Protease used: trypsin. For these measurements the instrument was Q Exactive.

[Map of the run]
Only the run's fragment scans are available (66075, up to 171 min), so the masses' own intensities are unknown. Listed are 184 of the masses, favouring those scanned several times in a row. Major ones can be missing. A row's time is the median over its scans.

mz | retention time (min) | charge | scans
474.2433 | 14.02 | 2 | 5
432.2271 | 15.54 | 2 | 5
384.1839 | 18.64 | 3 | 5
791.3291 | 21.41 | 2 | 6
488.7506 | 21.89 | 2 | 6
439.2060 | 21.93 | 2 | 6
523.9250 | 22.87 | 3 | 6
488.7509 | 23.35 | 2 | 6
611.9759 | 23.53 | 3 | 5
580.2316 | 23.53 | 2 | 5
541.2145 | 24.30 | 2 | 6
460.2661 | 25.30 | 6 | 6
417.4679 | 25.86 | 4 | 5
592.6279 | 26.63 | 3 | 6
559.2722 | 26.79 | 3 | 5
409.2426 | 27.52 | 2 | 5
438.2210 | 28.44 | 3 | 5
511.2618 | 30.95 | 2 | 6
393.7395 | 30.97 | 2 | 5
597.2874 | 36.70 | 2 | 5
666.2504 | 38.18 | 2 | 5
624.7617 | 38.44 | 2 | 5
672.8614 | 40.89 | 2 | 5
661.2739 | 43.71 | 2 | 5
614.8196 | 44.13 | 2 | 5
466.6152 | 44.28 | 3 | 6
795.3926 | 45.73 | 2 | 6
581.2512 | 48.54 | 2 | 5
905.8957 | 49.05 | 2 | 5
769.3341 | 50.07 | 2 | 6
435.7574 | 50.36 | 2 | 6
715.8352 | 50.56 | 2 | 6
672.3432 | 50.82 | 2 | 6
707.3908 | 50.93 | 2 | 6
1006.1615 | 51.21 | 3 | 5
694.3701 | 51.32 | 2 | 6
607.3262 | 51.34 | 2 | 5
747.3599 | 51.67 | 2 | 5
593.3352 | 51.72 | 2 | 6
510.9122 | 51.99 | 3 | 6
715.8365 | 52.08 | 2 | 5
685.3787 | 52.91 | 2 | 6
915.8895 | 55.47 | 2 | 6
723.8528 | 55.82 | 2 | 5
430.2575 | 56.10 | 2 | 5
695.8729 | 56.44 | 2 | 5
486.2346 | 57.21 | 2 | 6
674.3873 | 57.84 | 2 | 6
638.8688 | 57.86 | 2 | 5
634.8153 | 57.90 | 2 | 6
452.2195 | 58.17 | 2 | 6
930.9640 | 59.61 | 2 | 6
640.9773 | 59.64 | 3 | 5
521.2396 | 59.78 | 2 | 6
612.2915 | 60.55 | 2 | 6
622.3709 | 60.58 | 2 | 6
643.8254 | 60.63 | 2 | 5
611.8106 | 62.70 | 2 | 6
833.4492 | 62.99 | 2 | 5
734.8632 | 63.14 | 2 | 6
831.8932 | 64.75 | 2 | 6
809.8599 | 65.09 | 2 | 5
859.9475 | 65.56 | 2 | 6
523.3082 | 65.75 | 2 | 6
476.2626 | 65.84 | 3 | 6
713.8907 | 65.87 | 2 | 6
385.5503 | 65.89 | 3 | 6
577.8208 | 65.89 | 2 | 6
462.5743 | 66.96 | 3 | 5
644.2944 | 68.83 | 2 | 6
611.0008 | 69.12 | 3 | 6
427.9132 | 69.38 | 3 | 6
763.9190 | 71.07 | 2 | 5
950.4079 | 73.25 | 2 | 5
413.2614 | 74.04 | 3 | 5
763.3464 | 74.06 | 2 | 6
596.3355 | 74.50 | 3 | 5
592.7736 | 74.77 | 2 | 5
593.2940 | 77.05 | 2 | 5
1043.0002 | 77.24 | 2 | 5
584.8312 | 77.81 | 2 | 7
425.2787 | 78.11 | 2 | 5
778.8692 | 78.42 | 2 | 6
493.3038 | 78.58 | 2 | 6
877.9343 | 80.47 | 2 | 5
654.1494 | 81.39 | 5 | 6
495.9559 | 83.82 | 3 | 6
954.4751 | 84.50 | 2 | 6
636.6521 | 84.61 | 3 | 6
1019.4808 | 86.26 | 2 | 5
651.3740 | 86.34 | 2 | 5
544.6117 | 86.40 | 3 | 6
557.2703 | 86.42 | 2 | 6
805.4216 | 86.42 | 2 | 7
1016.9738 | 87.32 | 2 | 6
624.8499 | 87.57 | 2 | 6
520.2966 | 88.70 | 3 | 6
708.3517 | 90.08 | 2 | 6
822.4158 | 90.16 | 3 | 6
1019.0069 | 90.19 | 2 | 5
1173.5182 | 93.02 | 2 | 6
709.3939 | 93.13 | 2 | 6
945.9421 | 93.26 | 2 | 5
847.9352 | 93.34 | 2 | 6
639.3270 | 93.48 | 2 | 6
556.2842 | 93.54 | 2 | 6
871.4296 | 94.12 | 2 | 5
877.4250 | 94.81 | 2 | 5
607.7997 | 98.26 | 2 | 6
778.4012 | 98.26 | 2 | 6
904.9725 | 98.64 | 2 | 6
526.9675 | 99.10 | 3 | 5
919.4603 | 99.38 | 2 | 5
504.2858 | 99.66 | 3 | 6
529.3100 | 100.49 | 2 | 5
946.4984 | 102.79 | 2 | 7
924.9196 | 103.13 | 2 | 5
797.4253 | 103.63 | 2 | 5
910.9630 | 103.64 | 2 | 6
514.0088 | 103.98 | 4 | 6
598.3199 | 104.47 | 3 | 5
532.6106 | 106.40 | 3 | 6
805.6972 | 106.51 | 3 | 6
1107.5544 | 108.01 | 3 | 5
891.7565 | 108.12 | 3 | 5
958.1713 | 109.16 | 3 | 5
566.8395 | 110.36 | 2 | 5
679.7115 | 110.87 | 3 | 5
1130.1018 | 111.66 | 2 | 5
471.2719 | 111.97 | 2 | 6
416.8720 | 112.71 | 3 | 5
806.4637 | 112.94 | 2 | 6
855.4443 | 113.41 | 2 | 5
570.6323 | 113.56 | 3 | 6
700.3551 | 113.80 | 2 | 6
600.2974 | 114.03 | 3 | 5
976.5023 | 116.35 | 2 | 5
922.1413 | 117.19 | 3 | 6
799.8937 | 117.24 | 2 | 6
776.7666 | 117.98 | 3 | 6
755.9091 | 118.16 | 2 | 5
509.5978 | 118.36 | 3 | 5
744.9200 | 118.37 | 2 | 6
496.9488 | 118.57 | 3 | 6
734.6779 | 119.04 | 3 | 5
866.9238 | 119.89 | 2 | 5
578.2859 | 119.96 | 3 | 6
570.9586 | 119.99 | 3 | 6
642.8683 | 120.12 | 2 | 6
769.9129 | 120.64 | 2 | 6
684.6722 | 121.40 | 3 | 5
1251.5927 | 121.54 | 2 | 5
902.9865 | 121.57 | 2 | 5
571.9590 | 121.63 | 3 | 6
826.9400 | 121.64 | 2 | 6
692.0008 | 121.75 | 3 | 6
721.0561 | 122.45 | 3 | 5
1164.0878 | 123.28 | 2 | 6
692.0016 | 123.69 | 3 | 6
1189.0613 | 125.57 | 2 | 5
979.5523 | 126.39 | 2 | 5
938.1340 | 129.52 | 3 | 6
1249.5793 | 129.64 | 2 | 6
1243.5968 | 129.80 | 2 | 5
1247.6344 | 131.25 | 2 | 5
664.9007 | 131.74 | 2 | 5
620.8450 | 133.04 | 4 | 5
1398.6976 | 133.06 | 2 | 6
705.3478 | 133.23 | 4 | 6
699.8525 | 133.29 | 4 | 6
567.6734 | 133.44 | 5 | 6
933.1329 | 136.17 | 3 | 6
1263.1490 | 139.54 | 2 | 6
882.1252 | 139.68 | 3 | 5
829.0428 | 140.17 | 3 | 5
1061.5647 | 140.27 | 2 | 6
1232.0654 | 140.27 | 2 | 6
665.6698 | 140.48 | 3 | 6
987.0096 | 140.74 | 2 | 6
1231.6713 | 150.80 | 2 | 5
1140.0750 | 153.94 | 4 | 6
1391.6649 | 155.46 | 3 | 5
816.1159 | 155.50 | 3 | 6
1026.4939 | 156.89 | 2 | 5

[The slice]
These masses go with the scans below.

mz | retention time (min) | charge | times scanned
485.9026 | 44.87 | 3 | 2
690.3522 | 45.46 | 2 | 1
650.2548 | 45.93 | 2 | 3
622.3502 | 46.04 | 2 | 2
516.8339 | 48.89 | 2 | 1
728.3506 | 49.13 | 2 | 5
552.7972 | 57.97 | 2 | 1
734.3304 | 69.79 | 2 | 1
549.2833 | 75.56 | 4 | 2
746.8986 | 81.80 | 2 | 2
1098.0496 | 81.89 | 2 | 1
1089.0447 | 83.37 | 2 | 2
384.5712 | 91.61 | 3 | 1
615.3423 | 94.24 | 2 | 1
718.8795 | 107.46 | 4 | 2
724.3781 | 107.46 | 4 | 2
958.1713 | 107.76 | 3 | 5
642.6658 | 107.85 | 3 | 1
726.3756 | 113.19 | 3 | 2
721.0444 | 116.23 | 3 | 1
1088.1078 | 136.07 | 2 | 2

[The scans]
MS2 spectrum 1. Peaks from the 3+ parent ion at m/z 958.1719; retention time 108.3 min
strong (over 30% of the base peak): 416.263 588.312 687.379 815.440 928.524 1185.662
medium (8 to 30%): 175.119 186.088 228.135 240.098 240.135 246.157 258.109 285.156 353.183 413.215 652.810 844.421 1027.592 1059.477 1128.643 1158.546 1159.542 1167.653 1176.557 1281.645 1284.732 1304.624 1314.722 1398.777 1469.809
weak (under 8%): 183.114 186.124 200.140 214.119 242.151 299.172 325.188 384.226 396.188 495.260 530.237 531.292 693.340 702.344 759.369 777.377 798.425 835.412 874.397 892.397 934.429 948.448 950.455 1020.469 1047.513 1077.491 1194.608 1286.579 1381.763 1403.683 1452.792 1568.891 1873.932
Peak assignments: 175.119 y1 +R | 246.157 y2 +A | 416.263 y4 +GI | 531.292 y5 +D | 588.312 y6 +G | 687.379 y7 +V | 815.440 y8 +Q | 928.524 y9 +L | 1027.592 y10 +V | 1128.643 y11 +T | 1185.662 y12 +G | 1284.732 y13 +V | 1398.777 y14 +N | 1469.809 y15 +A | 1568.891 y16 +V | 258.109 b2 +EQ | 777.377 b6 | 1020.469 b8 +DQ | 1077.491 b9 +G | 1176.557 b10 +V | 1304.624 b11 +Q | 652.810 b11^2 | 1403.683 b12 +V | 702.344 b12^2 | 844.421 b15^2 +ANV | 1167.653 y12-H2O | 1452.792 y15-NH3 | 240.098 b2-H2O | 353.183 b3-H2O | 759.369 b6-H2O | 874.397 b7-H2O | 1059.477 b9-H2O | 530.237 b9-H2O^2 | 1158.546 b10-H2O | 1159.542 b10-NH3 | 693.340 b12-H2O^2 | 835.412 b15-H2O^2 | 186.088 internal-QG | 186.124 internal-NV-CO | 200.140 internal-VQ-CO | 214.119 internal-NV | 228.135 internal-VQ | 242.151 internal-QI | 285.156 internal-QGV | 299.172 internal-QVA | 384.226 internal-GVQV | 413.215 internal-QGVQ
Proposed peptide: EQIDKYDQGVQVANVGTVLQVGDGIAR [0.99]

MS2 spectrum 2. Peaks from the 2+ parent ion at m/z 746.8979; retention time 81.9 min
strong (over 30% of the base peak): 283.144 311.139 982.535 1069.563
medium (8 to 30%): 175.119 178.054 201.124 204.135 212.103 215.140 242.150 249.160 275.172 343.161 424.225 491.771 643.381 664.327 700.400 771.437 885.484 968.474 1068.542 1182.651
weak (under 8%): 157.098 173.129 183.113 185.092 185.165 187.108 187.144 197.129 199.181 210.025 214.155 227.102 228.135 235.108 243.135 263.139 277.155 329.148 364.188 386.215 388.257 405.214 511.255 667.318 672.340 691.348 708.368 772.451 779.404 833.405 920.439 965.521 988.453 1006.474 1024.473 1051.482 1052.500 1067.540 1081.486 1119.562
Peak assignments: 204.135 y2 +GK | 275.172 y3 +A | 388.257 y4 +L | 643.381 y7 +PSA | 700.400 y8 +G | 771.437 y9 +A | 885.484 y10 +N | 982.535 y11 +P | 491.771 y11^2 | 1069.563 y12 +S | 1182.651 y13 +L | 311.139 b2 +FY | 424.225 b3 +L | 511.255 b4 +S | 187.108 y2-NH3 | 283.144 a2 | 157.098 internal-SP-CO | 173.129 internal-LS-CO | 183.113 internal-LS-H2O | 185.092 internal-SP | 201.124 internal-LS | 212.103 internal-PN | 242.150 internal-LAG | 249.160 internal-YL-CO | 277.155 internal-YL | 364.188 internal-YLS
Proposed peptide: FYLSPNAGPSALAGK [0.99]

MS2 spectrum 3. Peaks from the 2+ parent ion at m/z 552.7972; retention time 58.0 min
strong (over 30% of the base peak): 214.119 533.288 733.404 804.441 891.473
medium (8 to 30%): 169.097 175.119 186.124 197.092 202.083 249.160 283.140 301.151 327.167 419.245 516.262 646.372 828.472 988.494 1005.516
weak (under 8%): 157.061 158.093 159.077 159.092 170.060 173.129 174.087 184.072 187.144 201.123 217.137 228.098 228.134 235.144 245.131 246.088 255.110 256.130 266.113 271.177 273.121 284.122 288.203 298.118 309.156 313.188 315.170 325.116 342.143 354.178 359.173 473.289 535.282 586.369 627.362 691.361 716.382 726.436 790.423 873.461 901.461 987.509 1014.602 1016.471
Peak assignments: 175.119 y1 +R | 288.203 y2 +L | 419.245 y3 +M | 533.288 y4 +N | 646.372 y5 +I | 733.404 y6 +S | 804.441 y7 +A | 891.473 y8 +S | 1005.516 y9 +N | 214.119 b2 +VN | 301.151 b3 +S | 158.093 y1-NH3 | 271.177 y2-NH3 | 516.262 y4-NH3 | 716.382 y6-NH3 | 873.461 y8-H2O | 987.509 y9-H2O | 988.494 y9-NH3 | 197.092 b2-NH3 | 283.140 b3-H2O | 284.122 b3-NH3 | 354.178 b4-H2O | 186.124 a2 | 159.077 internal-SA | 173.129 internal-SI-CO | 174.087 internal-NS-CO | 184.072 internal-NS-H2O | 201.123 internal-SI | 202.083 internal-NS | 217.137 internal-ML-CO | 228.134 internal-IN | 245.131 internal-ML | 255.110 internal-NSA-H2O | 273.121 internal-NSA | 359.173 internal-INM
Proposed peptide: VNSASINMLR [0.99]

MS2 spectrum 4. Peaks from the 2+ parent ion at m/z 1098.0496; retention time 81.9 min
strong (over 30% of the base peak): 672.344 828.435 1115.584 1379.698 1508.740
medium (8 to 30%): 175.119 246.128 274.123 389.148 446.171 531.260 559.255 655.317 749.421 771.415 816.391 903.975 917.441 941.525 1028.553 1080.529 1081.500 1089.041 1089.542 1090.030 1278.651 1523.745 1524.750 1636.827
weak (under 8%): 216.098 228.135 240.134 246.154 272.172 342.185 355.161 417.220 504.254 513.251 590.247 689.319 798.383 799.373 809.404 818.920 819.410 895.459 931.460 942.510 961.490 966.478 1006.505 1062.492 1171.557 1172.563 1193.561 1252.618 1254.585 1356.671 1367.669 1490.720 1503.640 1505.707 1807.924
Peak assignments: 175.119 y1 +R | 246.154 y2 +A | 417.220 y4 +GN | 504.254 y5 +S | 672.344 y7 +PA | 771.415 y8 +V | 828.435 y9 +G | 941.525 y10 +L | 1028.553 y11 +S | 1115.584 y12 +S | 1278.651 y13 +Y | 1379.698 y14 +T | 1508.740 y15 +E | 1636.827 y16 +K | 818.920 y16^2 | 903.975 y18^2 +GL | 961.490 y19^2 +N[Deamidated] | 274.123 b2 +C[Carbamidomethyl]L | 389.148 b3 +N[Deamidated] | 446.171 b4 +G | 559.255 b5 +L | 816.391 b7 +KE | 917.441 b8 +T | 1254.585 b11 +YSS | 1367.669 b12 +L | 1523.745 b14 +GV | 655.317 y7-NH3 | 1490.720 y15-H2O | 895.459 y18-NH3^2 | 798.383 b7-H2O | 799.373 b7-NH3 | 1062.492 b9-H2O | 966.478 b19-H2O^2 | 246.128 a2 | 531.260 a5 | 1089.041 prec-H2O^2 | 1089.542 prec-NH3^2 | 216.098 internal-ASG | 1524.750 b14 isotope
Proposed peptide: C[Carbamidomethyl]LN[Deamidated]GLKETYSSLGVPASGNAR [0.99]

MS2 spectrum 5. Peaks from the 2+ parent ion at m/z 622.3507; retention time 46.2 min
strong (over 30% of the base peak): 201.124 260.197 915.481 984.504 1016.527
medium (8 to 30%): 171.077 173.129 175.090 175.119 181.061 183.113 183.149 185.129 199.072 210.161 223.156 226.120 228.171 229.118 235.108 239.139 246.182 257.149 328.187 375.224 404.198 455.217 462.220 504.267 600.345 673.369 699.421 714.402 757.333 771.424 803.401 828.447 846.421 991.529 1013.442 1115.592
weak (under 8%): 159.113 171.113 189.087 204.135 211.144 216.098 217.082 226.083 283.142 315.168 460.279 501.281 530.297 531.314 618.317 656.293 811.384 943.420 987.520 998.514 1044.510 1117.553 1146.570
Peak assignments: 260.197 y2 +LK | 375.224 y3 +D | 714.402 y6 +PVE[Methyl] | 771.424 y7 +G | 828.447 y8 +G | 915.481 y9 +S | 1016.527 y10 +T | 1115.592 y11 +V | 228.171 b2 +KV | 530.297 b6 | 984.504 b10 | 998.514 y10-H2O | 210.161 b2-H2O | 211.144 b2-NH3 | 455.217 internal-PVE[Methyl]D
Proposed peptide: KVTSGGPVE[Methyl]DLK [0.55]; else KVTSGGPVED[Methyl]LK [0.05]; else none of these [0.40]
Same sequence; the site is what is uncertain.

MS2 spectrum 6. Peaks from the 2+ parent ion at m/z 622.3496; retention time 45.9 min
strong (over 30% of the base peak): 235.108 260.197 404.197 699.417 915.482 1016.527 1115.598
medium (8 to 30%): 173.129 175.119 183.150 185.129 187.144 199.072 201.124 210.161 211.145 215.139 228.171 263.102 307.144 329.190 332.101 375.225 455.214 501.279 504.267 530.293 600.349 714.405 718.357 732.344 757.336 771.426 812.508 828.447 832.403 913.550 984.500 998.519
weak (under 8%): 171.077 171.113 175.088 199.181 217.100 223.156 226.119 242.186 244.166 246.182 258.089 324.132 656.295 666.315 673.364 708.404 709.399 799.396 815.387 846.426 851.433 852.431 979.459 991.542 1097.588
Peak assignments: 260.197 y2 +LK | 375.225 y3 +D | 714.405 y6 +PVE[Methyl] | 771.426 y7 +G | 828.447 y8 +G | 915.482 y9 +S | 1016.527 y10 +T | 1115.598 y11 +V | 228.171 b2 +KV | 530.293 b6 | 984.500 b10 | 1097.588 b11 +L | 242.186 y2-H2O | 998.519 y10-H2O | 210.161 b2-H2O | 211.145 b2-NH3 | 708.404 b8-H2O | 173.129 internal-VT-CO | 201.124 internal-VT | 455.214 internal-PVE[Methyl]D
Proposed peptide: KVTSGGPVE[Methyl]DLK [0.65]; else KVTSGGPVED[Methyl]LK [0.10]; else none of these [0.25]
Same sequence; the site is what is uncertain.

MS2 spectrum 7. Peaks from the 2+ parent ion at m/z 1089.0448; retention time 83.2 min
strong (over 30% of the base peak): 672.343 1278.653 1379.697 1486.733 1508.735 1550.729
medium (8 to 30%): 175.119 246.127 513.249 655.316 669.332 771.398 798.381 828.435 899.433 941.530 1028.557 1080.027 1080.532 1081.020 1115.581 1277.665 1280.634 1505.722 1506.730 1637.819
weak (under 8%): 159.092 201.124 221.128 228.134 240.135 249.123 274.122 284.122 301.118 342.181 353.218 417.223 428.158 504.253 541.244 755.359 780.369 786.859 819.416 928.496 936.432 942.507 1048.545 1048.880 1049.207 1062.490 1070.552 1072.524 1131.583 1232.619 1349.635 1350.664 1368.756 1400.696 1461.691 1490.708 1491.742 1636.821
Relative to scan 4, this peptide measures about 18.01 Da lighter. The peaks in common include that scan's y9, y10, y11, y12, y13, y14, y15 and y16. Moved by the same mass: that scan's b4 to 428.158, b5 to 541.244, b7 to 798.381, b8 to 899.433, b12 to 1349.635.
Peak assignments: 175.119 y1 +R | 417.223 y4 +GNA | 504.253 y5 +S | 672.343 y7 +PA | 771.398 y8 +V | 828.435 y9 +G | 941.530 y10 +L | 1028.557 y11 +S | 1115.581 y12 +S | 1278.653 y13 +Y | 1379.697 y14 +T | 1508.735 y15 +E | 1636.821 y16 +K | 274.122 b2 +C[Carbamidomethyl]L | 428.158 b4 +N[Ammonia-loss]G | 541.244 b5 +L | 669.332 b6 +K | 798.381 b7 +E | 899.433 b8 +T | 1062.490 b9 +Y | 1349.635 b12 +SSL | 1505.722 b14 +GV | 655.316 y7-NH3 | 1490.708 y15-H2O | 780.369 b7-H2O | 246.127 a2 | 513.249 a5 | 1080.027 prec-H2O^2 | 1080.532 prec-NH3^2 | 201.124 internal-SL | 1506.730 b14 isotope | 1637.819 y16 isotope
Proposed peptide: C[Carbamidomethyl]LN[Ammonia-loss]GLKETYSSLGVPASGNAR [0.70]; else none of these [0.30]

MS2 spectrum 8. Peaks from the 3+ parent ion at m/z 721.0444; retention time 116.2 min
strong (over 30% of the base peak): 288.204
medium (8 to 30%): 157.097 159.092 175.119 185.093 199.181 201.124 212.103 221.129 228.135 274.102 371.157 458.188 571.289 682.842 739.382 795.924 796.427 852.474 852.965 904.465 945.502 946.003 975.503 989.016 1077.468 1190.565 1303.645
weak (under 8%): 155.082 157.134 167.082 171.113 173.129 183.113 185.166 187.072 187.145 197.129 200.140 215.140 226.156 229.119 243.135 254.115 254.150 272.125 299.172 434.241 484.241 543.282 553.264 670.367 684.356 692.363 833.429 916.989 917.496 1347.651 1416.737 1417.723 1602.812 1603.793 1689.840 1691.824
Peak assignments: 175.119 y1 +R | 288.204 y2 +L | 682.842 y11^2 | 739.382 y12^2 +L | 795.924 y13^2 +I | 852.474 y14^2 +I | 916.989 y15^2 +E | 945.502 y16^2 +G | 989.016 y17^2 +S | 185.093 b2 +SP | 272.125 b3 +S | 458.188 b5 +GE | 684.356 b7 +II | 1347.651 y11-NH3 | 167.082 b2-H2O | 254.115 b3-H2O | 553.264 b6-H2O | 157.097 a2 | 171.113 internal-LG | 187.072 internal-GE | 201.124 internal-DL-CO | 215.140 internal-EI-CO | 228.135 internal-LGG | 229.119 internal-DL | 243.135 internal-EI | 274.102 internal-SGE | 371.157 internal-PSGE | 484.241 internal-PSGEI | 159.092 imm(W) | 796.427 y13^2 isotope | 917.496 y15^2 isotope | 946.003 y16^2 isotope
Proposed peptide: SPSGEIILGGETQRFWDLR [0.99]

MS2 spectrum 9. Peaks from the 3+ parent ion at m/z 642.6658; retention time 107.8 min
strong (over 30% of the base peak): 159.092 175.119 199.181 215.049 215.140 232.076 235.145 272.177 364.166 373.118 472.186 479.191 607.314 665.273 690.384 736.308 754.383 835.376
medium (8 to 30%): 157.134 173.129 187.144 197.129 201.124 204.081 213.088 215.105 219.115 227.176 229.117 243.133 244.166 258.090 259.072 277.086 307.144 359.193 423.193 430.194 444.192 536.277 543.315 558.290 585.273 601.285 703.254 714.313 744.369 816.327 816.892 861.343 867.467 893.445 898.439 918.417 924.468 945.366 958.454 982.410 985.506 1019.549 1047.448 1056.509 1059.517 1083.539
Peak assignments: 607.314 y5 | 754.383 y6 +F | 867.467 y7 +I | 1083.539 y9 +DT | 430.194 b4 | 558.290 b5 +K | 744.369 b6 +W | 1059.517 b9 +VDT | 159.092 imm(W)
Proposed peptide: KGD[Methyl]DKWVDTIFSLMEK [0.35]; else KGDD[Methyl]KWVDTIFSLMEK [0.35]; else K[Methyl]GDDKWVDTIFSLMEK [0.15]; else none of these [0.15]
Same sequence; the site is what is uncertain.

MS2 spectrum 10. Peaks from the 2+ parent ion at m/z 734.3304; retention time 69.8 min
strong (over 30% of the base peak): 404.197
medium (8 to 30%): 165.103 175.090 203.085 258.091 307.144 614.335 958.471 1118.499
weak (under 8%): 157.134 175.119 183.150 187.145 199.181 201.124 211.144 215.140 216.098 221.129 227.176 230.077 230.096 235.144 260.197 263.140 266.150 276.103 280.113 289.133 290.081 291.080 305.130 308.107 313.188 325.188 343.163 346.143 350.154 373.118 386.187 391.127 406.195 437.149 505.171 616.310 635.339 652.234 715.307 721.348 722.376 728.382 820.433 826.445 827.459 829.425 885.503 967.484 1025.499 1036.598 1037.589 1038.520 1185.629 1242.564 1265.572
Peak assignments: 307.144 y2 +C[Carbamidomethyl]K | 404.197 y3 +P | 614.335 y5 +PI | 728.382 y6 +N | 829.425 y7 +T | 958.471 y8 +E | 1118.499 y9 +C[Carbamidomethyl] | 1265.572 y10 +F | 203.085 b2 +AM | 350.154 b3 +F | 289.133 y2-H2O | 386.187 y3-H2O | 175.090 a2 | 183.150 internal-PI-CO | 211.144 internal-PI | 216.098 internal-TN | 230.096 internal-PC[Carbamidomethyl]-CO | 258.091 internal-PC[Carbamidomethyl] | 280.113 internal-FC[Carbamidomethyl]-CO | 290.081 internal-C[Carbamidomethyl]E | 308.107 internal-FC[Carbamidomethyl] | 325.188 internal-NPI | 373.118 internal-C[Carbamidomethyl]ET-H2O | 391.127 internal-C[Carbamidomethyl]ET | 437.149 internal-FC[Carbamidomethyl]E | 505.171 internal-C[Carbamidomethyl]ETN
Proposed peptide: AMFC[Carbamidomethyl]ETNPIPC[Carbamidomethyl]K [0.99]

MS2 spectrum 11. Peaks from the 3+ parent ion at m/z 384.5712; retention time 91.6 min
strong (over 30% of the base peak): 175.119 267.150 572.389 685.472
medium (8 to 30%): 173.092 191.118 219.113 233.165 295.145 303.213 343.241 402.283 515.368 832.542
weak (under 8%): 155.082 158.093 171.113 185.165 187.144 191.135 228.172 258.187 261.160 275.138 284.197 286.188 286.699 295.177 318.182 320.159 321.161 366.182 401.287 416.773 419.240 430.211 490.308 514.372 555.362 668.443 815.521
Peak assignments: 175.119 y1 +R | 303.213 y2 +K | 402.283 y3 +V | 515.368 y4 +I | 258.187 y4^2 | 572.389 y5 +G | 286.699 y5^2 | 685.472 y6 +L | 343.241 y6^2 | 832.542 y7 +F | 416.773 y7^2 | 490.308 y8^2 +F | 173.092 b2 +TA | 320.159 b3 +F | 158.093 y1-NH3 | 286.188 y2-NH3 | 555.362 y5-NH3 | 668.443 y6-NH3 | 815.521 y7-NH3 | 155.082 b2-H2O | 171.113 internal-LG | 191.118 internal-AF-CO | 219.113 internal-AF | 228.172 internal-VK | 233.165 internal-FL-CO | 261.160 internal-FL | 267.150 internal-FF-CO | 284.197 internal-LGI | 295.145 internal-FF | 318.182 internal-FLG | 366.182 internal-AFF
Proposed peptide: TAFFLGIVKR [0.99]

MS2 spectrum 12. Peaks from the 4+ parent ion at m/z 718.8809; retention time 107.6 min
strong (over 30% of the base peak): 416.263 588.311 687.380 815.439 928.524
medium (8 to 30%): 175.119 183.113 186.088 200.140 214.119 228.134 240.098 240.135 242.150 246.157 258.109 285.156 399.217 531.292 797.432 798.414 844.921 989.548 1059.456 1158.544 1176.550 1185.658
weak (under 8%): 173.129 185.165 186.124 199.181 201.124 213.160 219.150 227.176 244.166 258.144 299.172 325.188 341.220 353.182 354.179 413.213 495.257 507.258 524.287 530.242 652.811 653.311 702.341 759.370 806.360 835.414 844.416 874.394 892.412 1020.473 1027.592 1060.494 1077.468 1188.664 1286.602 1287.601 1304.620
The same neutral mass as scan 1, at another charge. Recurring here: that scan's y4, y5, y6, y7, y8, y9, y10 and y12.
Peak assignments: 175.119 y1 +R | 246.157 y2 +A | 416.263 y4 +GI | 531.292 y5 +D | 588.311 y6 +G | 687.380 y7 +V | 815.439 y8 +Q | 928.524 y9 +L | 1027.592 y10 +V | 1185.658 y12 +GT | 258.109 b2 +EQ | 892.412 b7 | 1020.473 b8 +Q | 1176.550 b10 +GV | 1304.620 b11 +Q | 652.811 b11^2 | 702.341 b12^2 +V | 844.416 b15^2 +ANV | 797.432 y8-H2O | 798.414 y8-NH3 | 399.217 y8-H2O^2 | 240.098 b2-H2O | 353.182 b3-H2O | 759.370 b6-H2O | 874.394 b7-H2O | 530.242 b9-H2O^2 | 1158.544 b10-H2O | 1286.602 b11-H2O | 835.414 b15-H2O^2 | 173.129 internal-TV-CO | 183.113 internal-TV-H2O | 185.165 internal-VL-CO | 186.088 internal-QG | 186.124 internal-NV-CO | 200.140 internal-VQ-CO | 201.124 internal-TV | 213.160 internal-VL | 214.119 internal-NV | 228.134 internal-VQ | 240.135 internal-VGT-H2O | 242.150 internal-QI | 258.144 internal-VGT | 285.156 internal-QGV | 299.172 internal-QVA | 341.220 internal-VLQ | 413.213 internal-QGVQ | 653.311 b11^2 isotope | 844.921 b15^2 isotope | 1287.601 b11-H2O isotope
Proposed peptide: EQIDKYDQGVQVANVGTVLQVGDGIAR [0.99]

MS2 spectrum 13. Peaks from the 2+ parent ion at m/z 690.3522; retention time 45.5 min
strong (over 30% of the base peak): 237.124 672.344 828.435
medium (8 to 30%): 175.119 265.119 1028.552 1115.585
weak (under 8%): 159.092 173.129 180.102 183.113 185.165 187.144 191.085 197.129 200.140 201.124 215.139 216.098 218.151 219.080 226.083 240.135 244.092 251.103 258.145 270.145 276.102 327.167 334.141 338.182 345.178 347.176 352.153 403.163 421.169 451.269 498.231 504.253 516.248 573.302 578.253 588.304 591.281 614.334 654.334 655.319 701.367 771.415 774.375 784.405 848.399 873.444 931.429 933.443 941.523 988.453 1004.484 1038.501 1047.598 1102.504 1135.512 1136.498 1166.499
Against scan 4, the neutral mass is about 815.39 Da lighter. The peaks in common include that scan's y1, y5, y7, y8, y9, y10, y11 and y12.
Peak assignments: 175.119 y1 +R | 504.253 y5 | 672.344 y7 +PA | 771.415 y8 +V | 828.435 y9 +G | 941.523 y10 +L | 1028.552 y11 +S | 1115.585 y12 +S | 265.119 b2 +TY | 352.153 b3 +S | 654.334 y7-H2O | 655.319 y7-NH3 | 334.141 b3-H2O | 421.169 b4-H2O | 591.281 b6-H2O | 237.124 a2 | 173.129 internal-SL-CO | 183.113 internal-SL-H2O | 197.129 internal-VP | 201.124 internal-SL | 216.098 internal-ASG | 240.135 internal-SLG-H2O | 251.103 internal-YS | 258.145 internal-SLG | 345.178 internal-SSLG | 498.231 internal-PASGNA
Proposed peptide: TYSSLGVPASGNAR [0.99]

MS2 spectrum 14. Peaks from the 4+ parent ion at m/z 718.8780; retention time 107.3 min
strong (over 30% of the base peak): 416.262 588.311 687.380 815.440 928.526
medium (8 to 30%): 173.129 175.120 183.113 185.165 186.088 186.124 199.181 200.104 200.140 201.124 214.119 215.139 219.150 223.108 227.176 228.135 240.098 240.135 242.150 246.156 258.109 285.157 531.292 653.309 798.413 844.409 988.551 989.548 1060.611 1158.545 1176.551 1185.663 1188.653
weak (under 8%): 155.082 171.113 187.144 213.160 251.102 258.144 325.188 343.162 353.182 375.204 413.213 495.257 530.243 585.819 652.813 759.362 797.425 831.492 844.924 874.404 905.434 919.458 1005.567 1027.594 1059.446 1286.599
The same neutral mass as scan 1, in a different charge state. Recurring here: that scan's y4, y5, y6, y7, y8, y9, y10 and y12.
Peak assignments: 175.120 y1 +R | 246.156 y2 +A | 416.262 y4 +GI | 531.292 y5 +D | 588.311 y6 +G | 687.380 y7 +V | 815.440 y8 +Q | 928.526 y9 +L | 1027.594 y10 +V | 1185.663 y12 +GT | 258.109 b2 +EQ | 1176.551 b10 | 652.813 b11^2 +Q | 797.425 y8-H2O | 798.413 y8-NH3 | 240.098 b2-H2O | 353.182 b3-H2O | 759.362 b6-H2O | 874.404 b7-H2O | 530.243 b9-H2O^2 | 1158.545 b10-H2O | 1286.599 b11-H2O | 171.113 internal-VA | 173.129 internal-TV-CO | 183.113 internal-TV-H2O | 185.165 internal-VL-CO | 186.088 internal-QG | 186.124 internal-NV-CO | 200.140 internal-VQ-CO | 201.124 internal-TV | 213.160 internal-VL | 214.119 internal-NV | 228.135 internal-VQ | 240.135 internal-VGT-H2O | 242.150 internal-QI | 258.144 internal-VGT | 285.157 internal-QGV | 343.162 internal-GDGI | 413.213 internal-QGVQ | 653.309 b11^2 isotope
Proposed peptide: EQIDKYDQGVQVANVGTVLQVGDGIAR [0.99]

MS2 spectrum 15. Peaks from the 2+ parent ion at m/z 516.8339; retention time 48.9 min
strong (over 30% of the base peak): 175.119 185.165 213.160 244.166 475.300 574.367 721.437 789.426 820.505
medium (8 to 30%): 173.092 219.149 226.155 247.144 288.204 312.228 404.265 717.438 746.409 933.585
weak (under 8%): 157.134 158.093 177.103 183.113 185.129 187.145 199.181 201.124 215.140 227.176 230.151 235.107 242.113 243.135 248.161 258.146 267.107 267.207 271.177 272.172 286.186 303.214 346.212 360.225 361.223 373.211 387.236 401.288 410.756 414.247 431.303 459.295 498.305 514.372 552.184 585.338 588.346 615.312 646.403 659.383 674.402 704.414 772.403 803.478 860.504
Peak assignments: 175.119 y1 +R | 303.214 y2 +K | 404.265 y3 +T | 475.300 y4 +A | 574.367 y5 +V | 721.437 y6 +F | 361.223 y6^2 | 820.505 y7 +V | 410.756 y7^2 | 933.585 y8 +L | 213.160 b2 +VL | 312.228 b3 +V | 459.295 b4 +F | 158.093 y1-NH3 | 286.186 y2-NH3 | 387.236 y3-NH3 | 704.414 y6-NH3 | 803.478 y7-NH3 | 185.165 a2 | 431.303 a4 | 173.092 internal-AT | 219.149 internal-VF-CO | 230.151 internal-TK | 247.144 internal-VF | 346.212 internal-VFV
Proposed peptide: VLVFVATKR [0.99]

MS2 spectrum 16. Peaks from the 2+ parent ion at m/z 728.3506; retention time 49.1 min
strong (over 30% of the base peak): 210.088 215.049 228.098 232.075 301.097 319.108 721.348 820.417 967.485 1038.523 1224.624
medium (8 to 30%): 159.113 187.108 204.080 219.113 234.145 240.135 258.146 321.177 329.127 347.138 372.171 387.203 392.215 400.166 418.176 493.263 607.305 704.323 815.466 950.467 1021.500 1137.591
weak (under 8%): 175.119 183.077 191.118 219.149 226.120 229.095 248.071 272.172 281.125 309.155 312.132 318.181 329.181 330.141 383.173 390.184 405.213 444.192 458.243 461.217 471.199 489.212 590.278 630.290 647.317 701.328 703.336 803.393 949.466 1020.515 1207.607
Peak assignments: 234.145 y2 +SK | 321.177 y3 +S | 392.215 y4 +A | 493.263 y5 +T | 607.305 y6 +N | 721.348 y7 +N | 820.417 y8 +V | 967.485 y9 +F | 1038.523 y10 +A | 1137.591 y11 +V | 1224.624 y12 +S | 232.075 b2 +AC[Carbamidomethyl] | 319.108 b3 +S | 418.176 b4 +V | 489.212 b5 +A | 590.278 y6-NH3 | 703.336 y7-H2O | 704.323 y7-NH3 | 803.393 y8-NH3 | 949.466 y9-H2O | 950.467 y9-NH3 | 1020.515 y10-H2O | 1021.500 y10-NH3 | 1207.607 y12-NH3 | 301.097 b3-H2O | 400.166 b4-H2O | 471.199 b5-H2O | 204.080 a2 | 390.184 a4 | 461.217 a5 | 159.113 internal-SV-CO | 187.108 internal-SV | 191.118 internal-AF-CO | 219.113 internal-AF | 229.095 internal-NN | 240.135 internal-SVA-H2O | 248.071 internal-C[Carbamidomethyl]S | 258.146 internal-SVA | 312.132 internal-NNT-H2O | 318.181 internal-VAF | 329.127 internal-C[Carbamidomethyl]SV-H2O | 330.141 internal-NNT | 347.138 internal-C[Carbamidomethyl]SV | 405.213 internal-SVAF
Proposed peptide: AC[Carbamidomethyl]SVAFVNNTASSK [0.99]

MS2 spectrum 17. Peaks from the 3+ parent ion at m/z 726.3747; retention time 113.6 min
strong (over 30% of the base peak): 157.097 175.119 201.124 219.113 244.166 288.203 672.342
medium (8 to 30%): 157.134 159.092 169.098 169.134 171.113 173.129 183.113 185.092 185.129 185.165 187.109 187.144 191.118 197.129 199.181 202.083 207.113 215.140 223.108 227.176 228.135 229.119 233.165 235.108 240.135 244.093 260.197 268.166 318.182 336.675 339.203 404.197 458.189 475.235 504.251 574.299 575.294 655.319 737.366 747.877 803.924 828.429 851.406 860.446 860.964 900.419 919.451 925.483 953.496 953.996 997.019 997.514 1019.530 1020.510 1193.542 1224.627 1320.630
Peak assignments: 175.119 y1 +R | 288.203 y2 +L | 803.924 y13^2 | 953.496 y16^2 +GEI | 997.019 y17^2 +S | 185.092 b2 +SP | 458.189 b5 +SGE | 157.097 a2 | 228.135 internal-LGG | 244.093 internal-GGE | 159.092 imm(W) | 953.996 y16^2 isotope | 997.514 y17^2 isotope
Proposed peptide: SPSGEIILGGETQRFW[Oxidation]DLR [0.35]; else none of these [0.65]

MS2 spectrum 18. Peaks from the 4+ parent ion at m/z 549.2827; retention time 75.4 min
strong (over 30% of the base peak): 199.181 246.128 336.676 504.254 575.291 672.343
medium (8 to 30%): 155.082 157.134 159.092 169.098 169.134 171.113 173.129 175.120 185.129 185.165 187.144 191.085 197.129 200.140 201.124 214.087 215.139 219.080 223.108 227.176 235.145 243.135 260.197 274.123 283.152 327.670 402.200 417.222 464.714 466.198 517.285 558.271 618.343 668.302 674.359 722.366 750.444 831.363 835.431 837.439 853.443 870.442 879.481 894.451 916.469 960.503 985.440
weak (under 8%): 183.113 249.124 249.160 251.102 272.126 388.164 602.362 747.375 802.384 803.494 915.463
Against scan 4, the neutral mass is about 0.98 Da lighter. Shared peaks include that scan's b2, y1, y4, y5 and y7. Moved by the same mass: that scan's b3 to 388.164, b5 to 558.271.
Peak assignments: 175.120 y1 +R | 417.222 y4 +GNA | 504.254 y5 +S | 575.291 y6 +A | 672.343 y7 +P | 336.676 y7^2 | 274.123 b2 +C[Carbamidomethyl]L | 388.164 b3 +N | 558.271 b5 +GL | 327.670 y7-H2O^2 | 246.128 a2
Proposed peptide: C[Carbamidomethyl]LNGLKETYSSLGVPASGNAR [0.90]

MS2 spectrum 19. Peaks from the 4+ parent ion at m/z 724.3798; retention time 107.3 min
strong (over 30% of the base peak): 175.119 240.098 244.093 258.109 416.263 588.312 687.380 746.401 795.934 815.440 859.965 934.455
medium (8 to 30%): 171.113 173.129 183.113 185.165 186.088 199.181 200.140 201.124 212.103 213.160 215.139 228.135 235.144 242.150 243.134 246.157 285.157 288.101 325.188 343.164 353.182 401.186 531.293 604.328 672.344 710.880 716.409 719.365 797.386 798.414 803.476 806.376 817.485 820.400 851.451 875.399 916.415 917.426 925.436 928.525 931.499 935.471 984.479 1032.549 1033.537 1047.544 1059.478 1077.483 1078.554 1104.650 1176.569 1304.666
Peak assignments: no assignments
Proposed peptide: no reliable match

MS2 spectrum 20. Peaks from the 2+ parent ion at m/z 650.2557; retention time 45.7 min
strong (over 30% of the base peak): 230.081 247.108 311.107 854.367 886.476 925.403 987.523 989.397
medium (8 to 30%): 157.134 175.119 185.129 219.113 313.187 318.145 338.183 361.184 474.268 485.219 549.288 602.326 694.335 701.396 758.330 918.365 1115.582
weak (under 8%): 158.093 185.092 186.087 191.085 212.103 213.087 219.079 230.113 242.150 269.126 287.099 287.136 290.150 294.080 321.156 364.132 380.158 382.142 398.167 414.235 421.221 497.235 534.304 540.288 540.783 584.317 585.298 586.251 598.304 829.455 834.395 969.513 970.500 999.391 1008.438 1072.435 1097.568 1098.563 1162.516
Peak assignments: 175.119 y1 +R | 338.183 y2 +Y | 485.219 y3 +M[Oxidation] | 598.304 y4 +L | 758.330 y5 +C[Carbamidomethyl] | 918.365 y6 +C[Carbamidomethyl] | 989.397 y7 +A | 311.107 b2 +YM[Oxidation] | 382.142 b3 +A | 158.093 y1-NH3 | 321.156 y2-NH3 | 421.221 y3-CH4SO | 534.304 y4-CH4SO | 694.335 y5-CH4SO | 854.367 y6-CH4SO | 925.403 y7-CH4SO | 1072.435 y8-CH4SO | 247.108 b2-CH4SO | 318.145 b3-CH4SO | 364.132 b3-H2O
Proposed peptide: YM[Oxidation]AC[Carbamidomethyl]C[Carbamidomethyl]LM[Oxidation]YR [0.99]

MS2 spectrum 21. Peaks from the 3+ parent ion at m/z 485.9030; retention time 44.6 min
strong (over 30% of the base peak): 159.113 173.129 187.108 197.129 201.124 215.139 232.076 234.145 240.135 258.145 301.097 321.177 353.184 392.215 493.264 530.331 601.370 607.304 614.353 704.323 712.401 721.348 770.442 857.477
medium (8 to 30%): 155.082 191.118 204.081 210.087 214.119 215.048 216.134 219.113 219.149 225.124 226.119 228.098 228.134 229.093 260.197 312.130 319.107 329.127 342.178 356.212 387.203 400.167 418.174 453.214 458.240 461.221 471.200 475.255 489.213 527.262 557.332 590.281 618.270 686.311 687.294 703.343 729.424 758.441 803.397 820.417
The same neutral mass as scan 16, at another charge, but 5 min earlier. Recurring here: scan 16's b5, y2, y3, y4, y5, y6, y7 and y8.
Peak assignments: 234.145 y2 +SK | 321.177 y3 +S | 392.215 y4 +A | 493.264 y5 +T | 607.304 y6 +N | 721.348 y7 +N | 820.417 y8 +V | 232.076 b2 +AC[Carbamidomethyl] | 319.107 b3 +S | 418.174 b4 +V | 489.213 b5 +A | 216.134 y2-H2O | 475.255 y5-H2O | 590.281 y6-NH3 | 703.343 y7-H2O | 704.323 y7-NH3 | 803.397 y8-NH3 | 301.097 b3-H2O | 400.167 b4-H2O | 471.200 b5-H2O | 618.270 b6-H2O | 204.081 a2 | 461.221 a5 | 240.135 internal-SVA-H2O | 258.145 internal-SVA
Proposed peptide: AC[Carbamidomethyl]SVAFVNNTASSK [0.99]

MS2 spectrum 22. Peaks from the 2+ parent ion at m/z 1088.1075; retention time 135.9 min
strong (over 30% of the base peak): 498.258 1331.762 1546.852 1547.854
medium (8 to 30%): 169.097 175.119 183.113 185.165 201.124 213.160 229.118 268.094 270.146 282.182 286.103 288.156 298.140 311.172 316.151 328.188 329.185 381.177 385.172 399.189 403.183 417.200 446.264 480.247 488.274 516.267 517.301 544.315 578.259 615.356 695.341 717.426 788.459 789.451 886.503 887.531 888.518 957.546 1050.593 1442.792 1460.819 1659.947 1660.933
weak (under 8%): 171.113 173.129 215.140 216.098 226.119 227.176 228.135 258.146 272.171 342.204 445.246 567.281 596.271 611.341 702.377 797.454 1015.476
Peak assignments: 446.264 y4 | 517.301 y5 +A | 717.426 y7 +SL | 788.459 y8 +A | 887.531 y9 +V | 1050.593 y10 +Y | 1331.762 y13 +PAI | 1546.852 y15 +SQ | 1659.947 y16 +I | 229.118 b2 +LD | 316.151 b3 +S | 417.200 b4 +T | 516.267 b5 +V | 258.146 y2-H2O | 1442.792 y14-NH3 | 298.140 b3-H2O | 399.189 b4-H2O | 498.258 b5-H2O | 611.341 b6-H2O | 201.124 a2 | 288.156 a3 | 488.274 a5 | 169.097 internal-PA | 171.113 internal-VA | 185.165 internal-VI-CO | 213.160 internal-VI | 216.098 internal-SQ | 226.119 internal-QP | 282.182 internal-PAI | 311.172 internal-ISQ-H2O | 329.185 internal-ISQ | 403.183 internal-DSTV | 445.246 internal-PAIY | 544.315 internal-PAIYV | 615.356 internal-PAIYVA | 1547.854 y15 isotope
Proposed peptide: LDSTVISQPAIYVASLAAVEK [0.99]

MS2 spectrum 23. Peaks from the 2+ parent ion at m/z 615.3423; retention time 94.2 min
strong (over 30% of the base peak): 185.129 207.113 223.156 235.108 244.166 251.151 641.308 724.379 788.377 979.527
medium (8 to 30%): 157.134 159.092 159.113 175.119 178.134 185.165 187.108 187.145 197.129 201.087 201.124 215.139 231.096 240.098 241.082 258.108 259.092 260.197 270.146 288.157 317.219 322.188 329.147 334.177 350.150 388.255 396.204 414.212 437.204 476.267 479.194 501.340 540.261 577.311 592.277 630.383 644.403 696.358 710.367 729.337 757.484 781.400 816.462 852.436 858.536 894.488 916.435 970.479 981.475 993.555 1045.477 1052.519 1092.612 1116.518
Peak assignments: 260.197 y2 +LK | 317.219 y3 +G | 388.255 y4 +A | 501.340 y5 +I | 630.383 y6 +E | 816.462 y7 +W | 979.527 y8 +Y | 1092.612 y9 +L | 251.151 b2 +HL | 414.212 b3 +Y | 729.337 b5 +WE | 970.479 b8 +IAG | 396.204 b3-H2O | 223.156 a2 | 479.194 internal-YWE | 592.277 internal-LYWE | 159.092 imm(W)
Proposed peptide: HLYWEIAGLK [0.99]

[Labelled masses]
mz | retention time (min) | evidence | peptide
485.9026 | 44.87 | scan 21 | AC[Carbamidomethyl]SVAFVNNTASSK
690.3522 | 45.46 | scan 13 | TYSSLGVPASGNAR
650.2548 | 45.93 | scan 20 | YM[Oxidation]AC[Carbamidomethyl]C[Carbamidomethyl]LM[Oxidation]YR
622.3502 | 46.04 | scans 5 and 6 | KVTSGGPVE[Methyl]DLK (uncertain)
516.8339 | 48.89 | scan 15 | VLVFVATKR
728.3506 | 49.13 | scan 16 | AC[Carbamidomethyl]SVAFVNNTASSK
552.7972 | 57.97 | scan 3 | VNSASINMLR
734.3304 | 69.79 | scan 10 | AMFC[Carbamidomethyl]ETNPIPC[Carbamidomethyl]K
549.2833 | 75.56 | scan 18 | C[Carbamidomethyl]LNGLKETYSSLGVPASGNAR
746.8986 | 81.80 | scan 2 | FYLSPNAGPSALAGK
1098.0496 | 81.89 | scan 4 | C[Carbamidomethyl]LN[Deamidated]GLKETYSSLGVPASGNAR
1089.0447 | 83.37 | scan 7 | C[Carbamidomethyl]LN[Ammonia-loss]GLKETYSSLGVPASGNAR (uncertain)
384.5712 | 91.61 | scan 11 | TAFFLGIVKR
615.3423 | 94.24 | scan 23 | HLYWEIAGLK
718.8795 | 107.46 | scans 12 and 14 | EQIDKYDQGVQVANVGTVLQVGDGIAR
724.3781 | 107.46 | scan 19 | unassigned
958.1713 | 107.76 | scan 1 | EQIDKYDQGVQVANVGTVLQVGDGIAR
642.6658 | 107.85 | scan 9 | KGD[Methyl]DKWVDTIFSLMEK (site uncertain)
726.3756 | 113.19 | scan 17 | SPSGEIILGGETQRFW[Oxidation]DLR (only a guess)
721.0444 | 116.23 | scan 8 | SPSGEIILGGETQRFWDLR
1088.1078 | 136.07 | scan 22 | LDSTVISQPAIYVASLAAVEK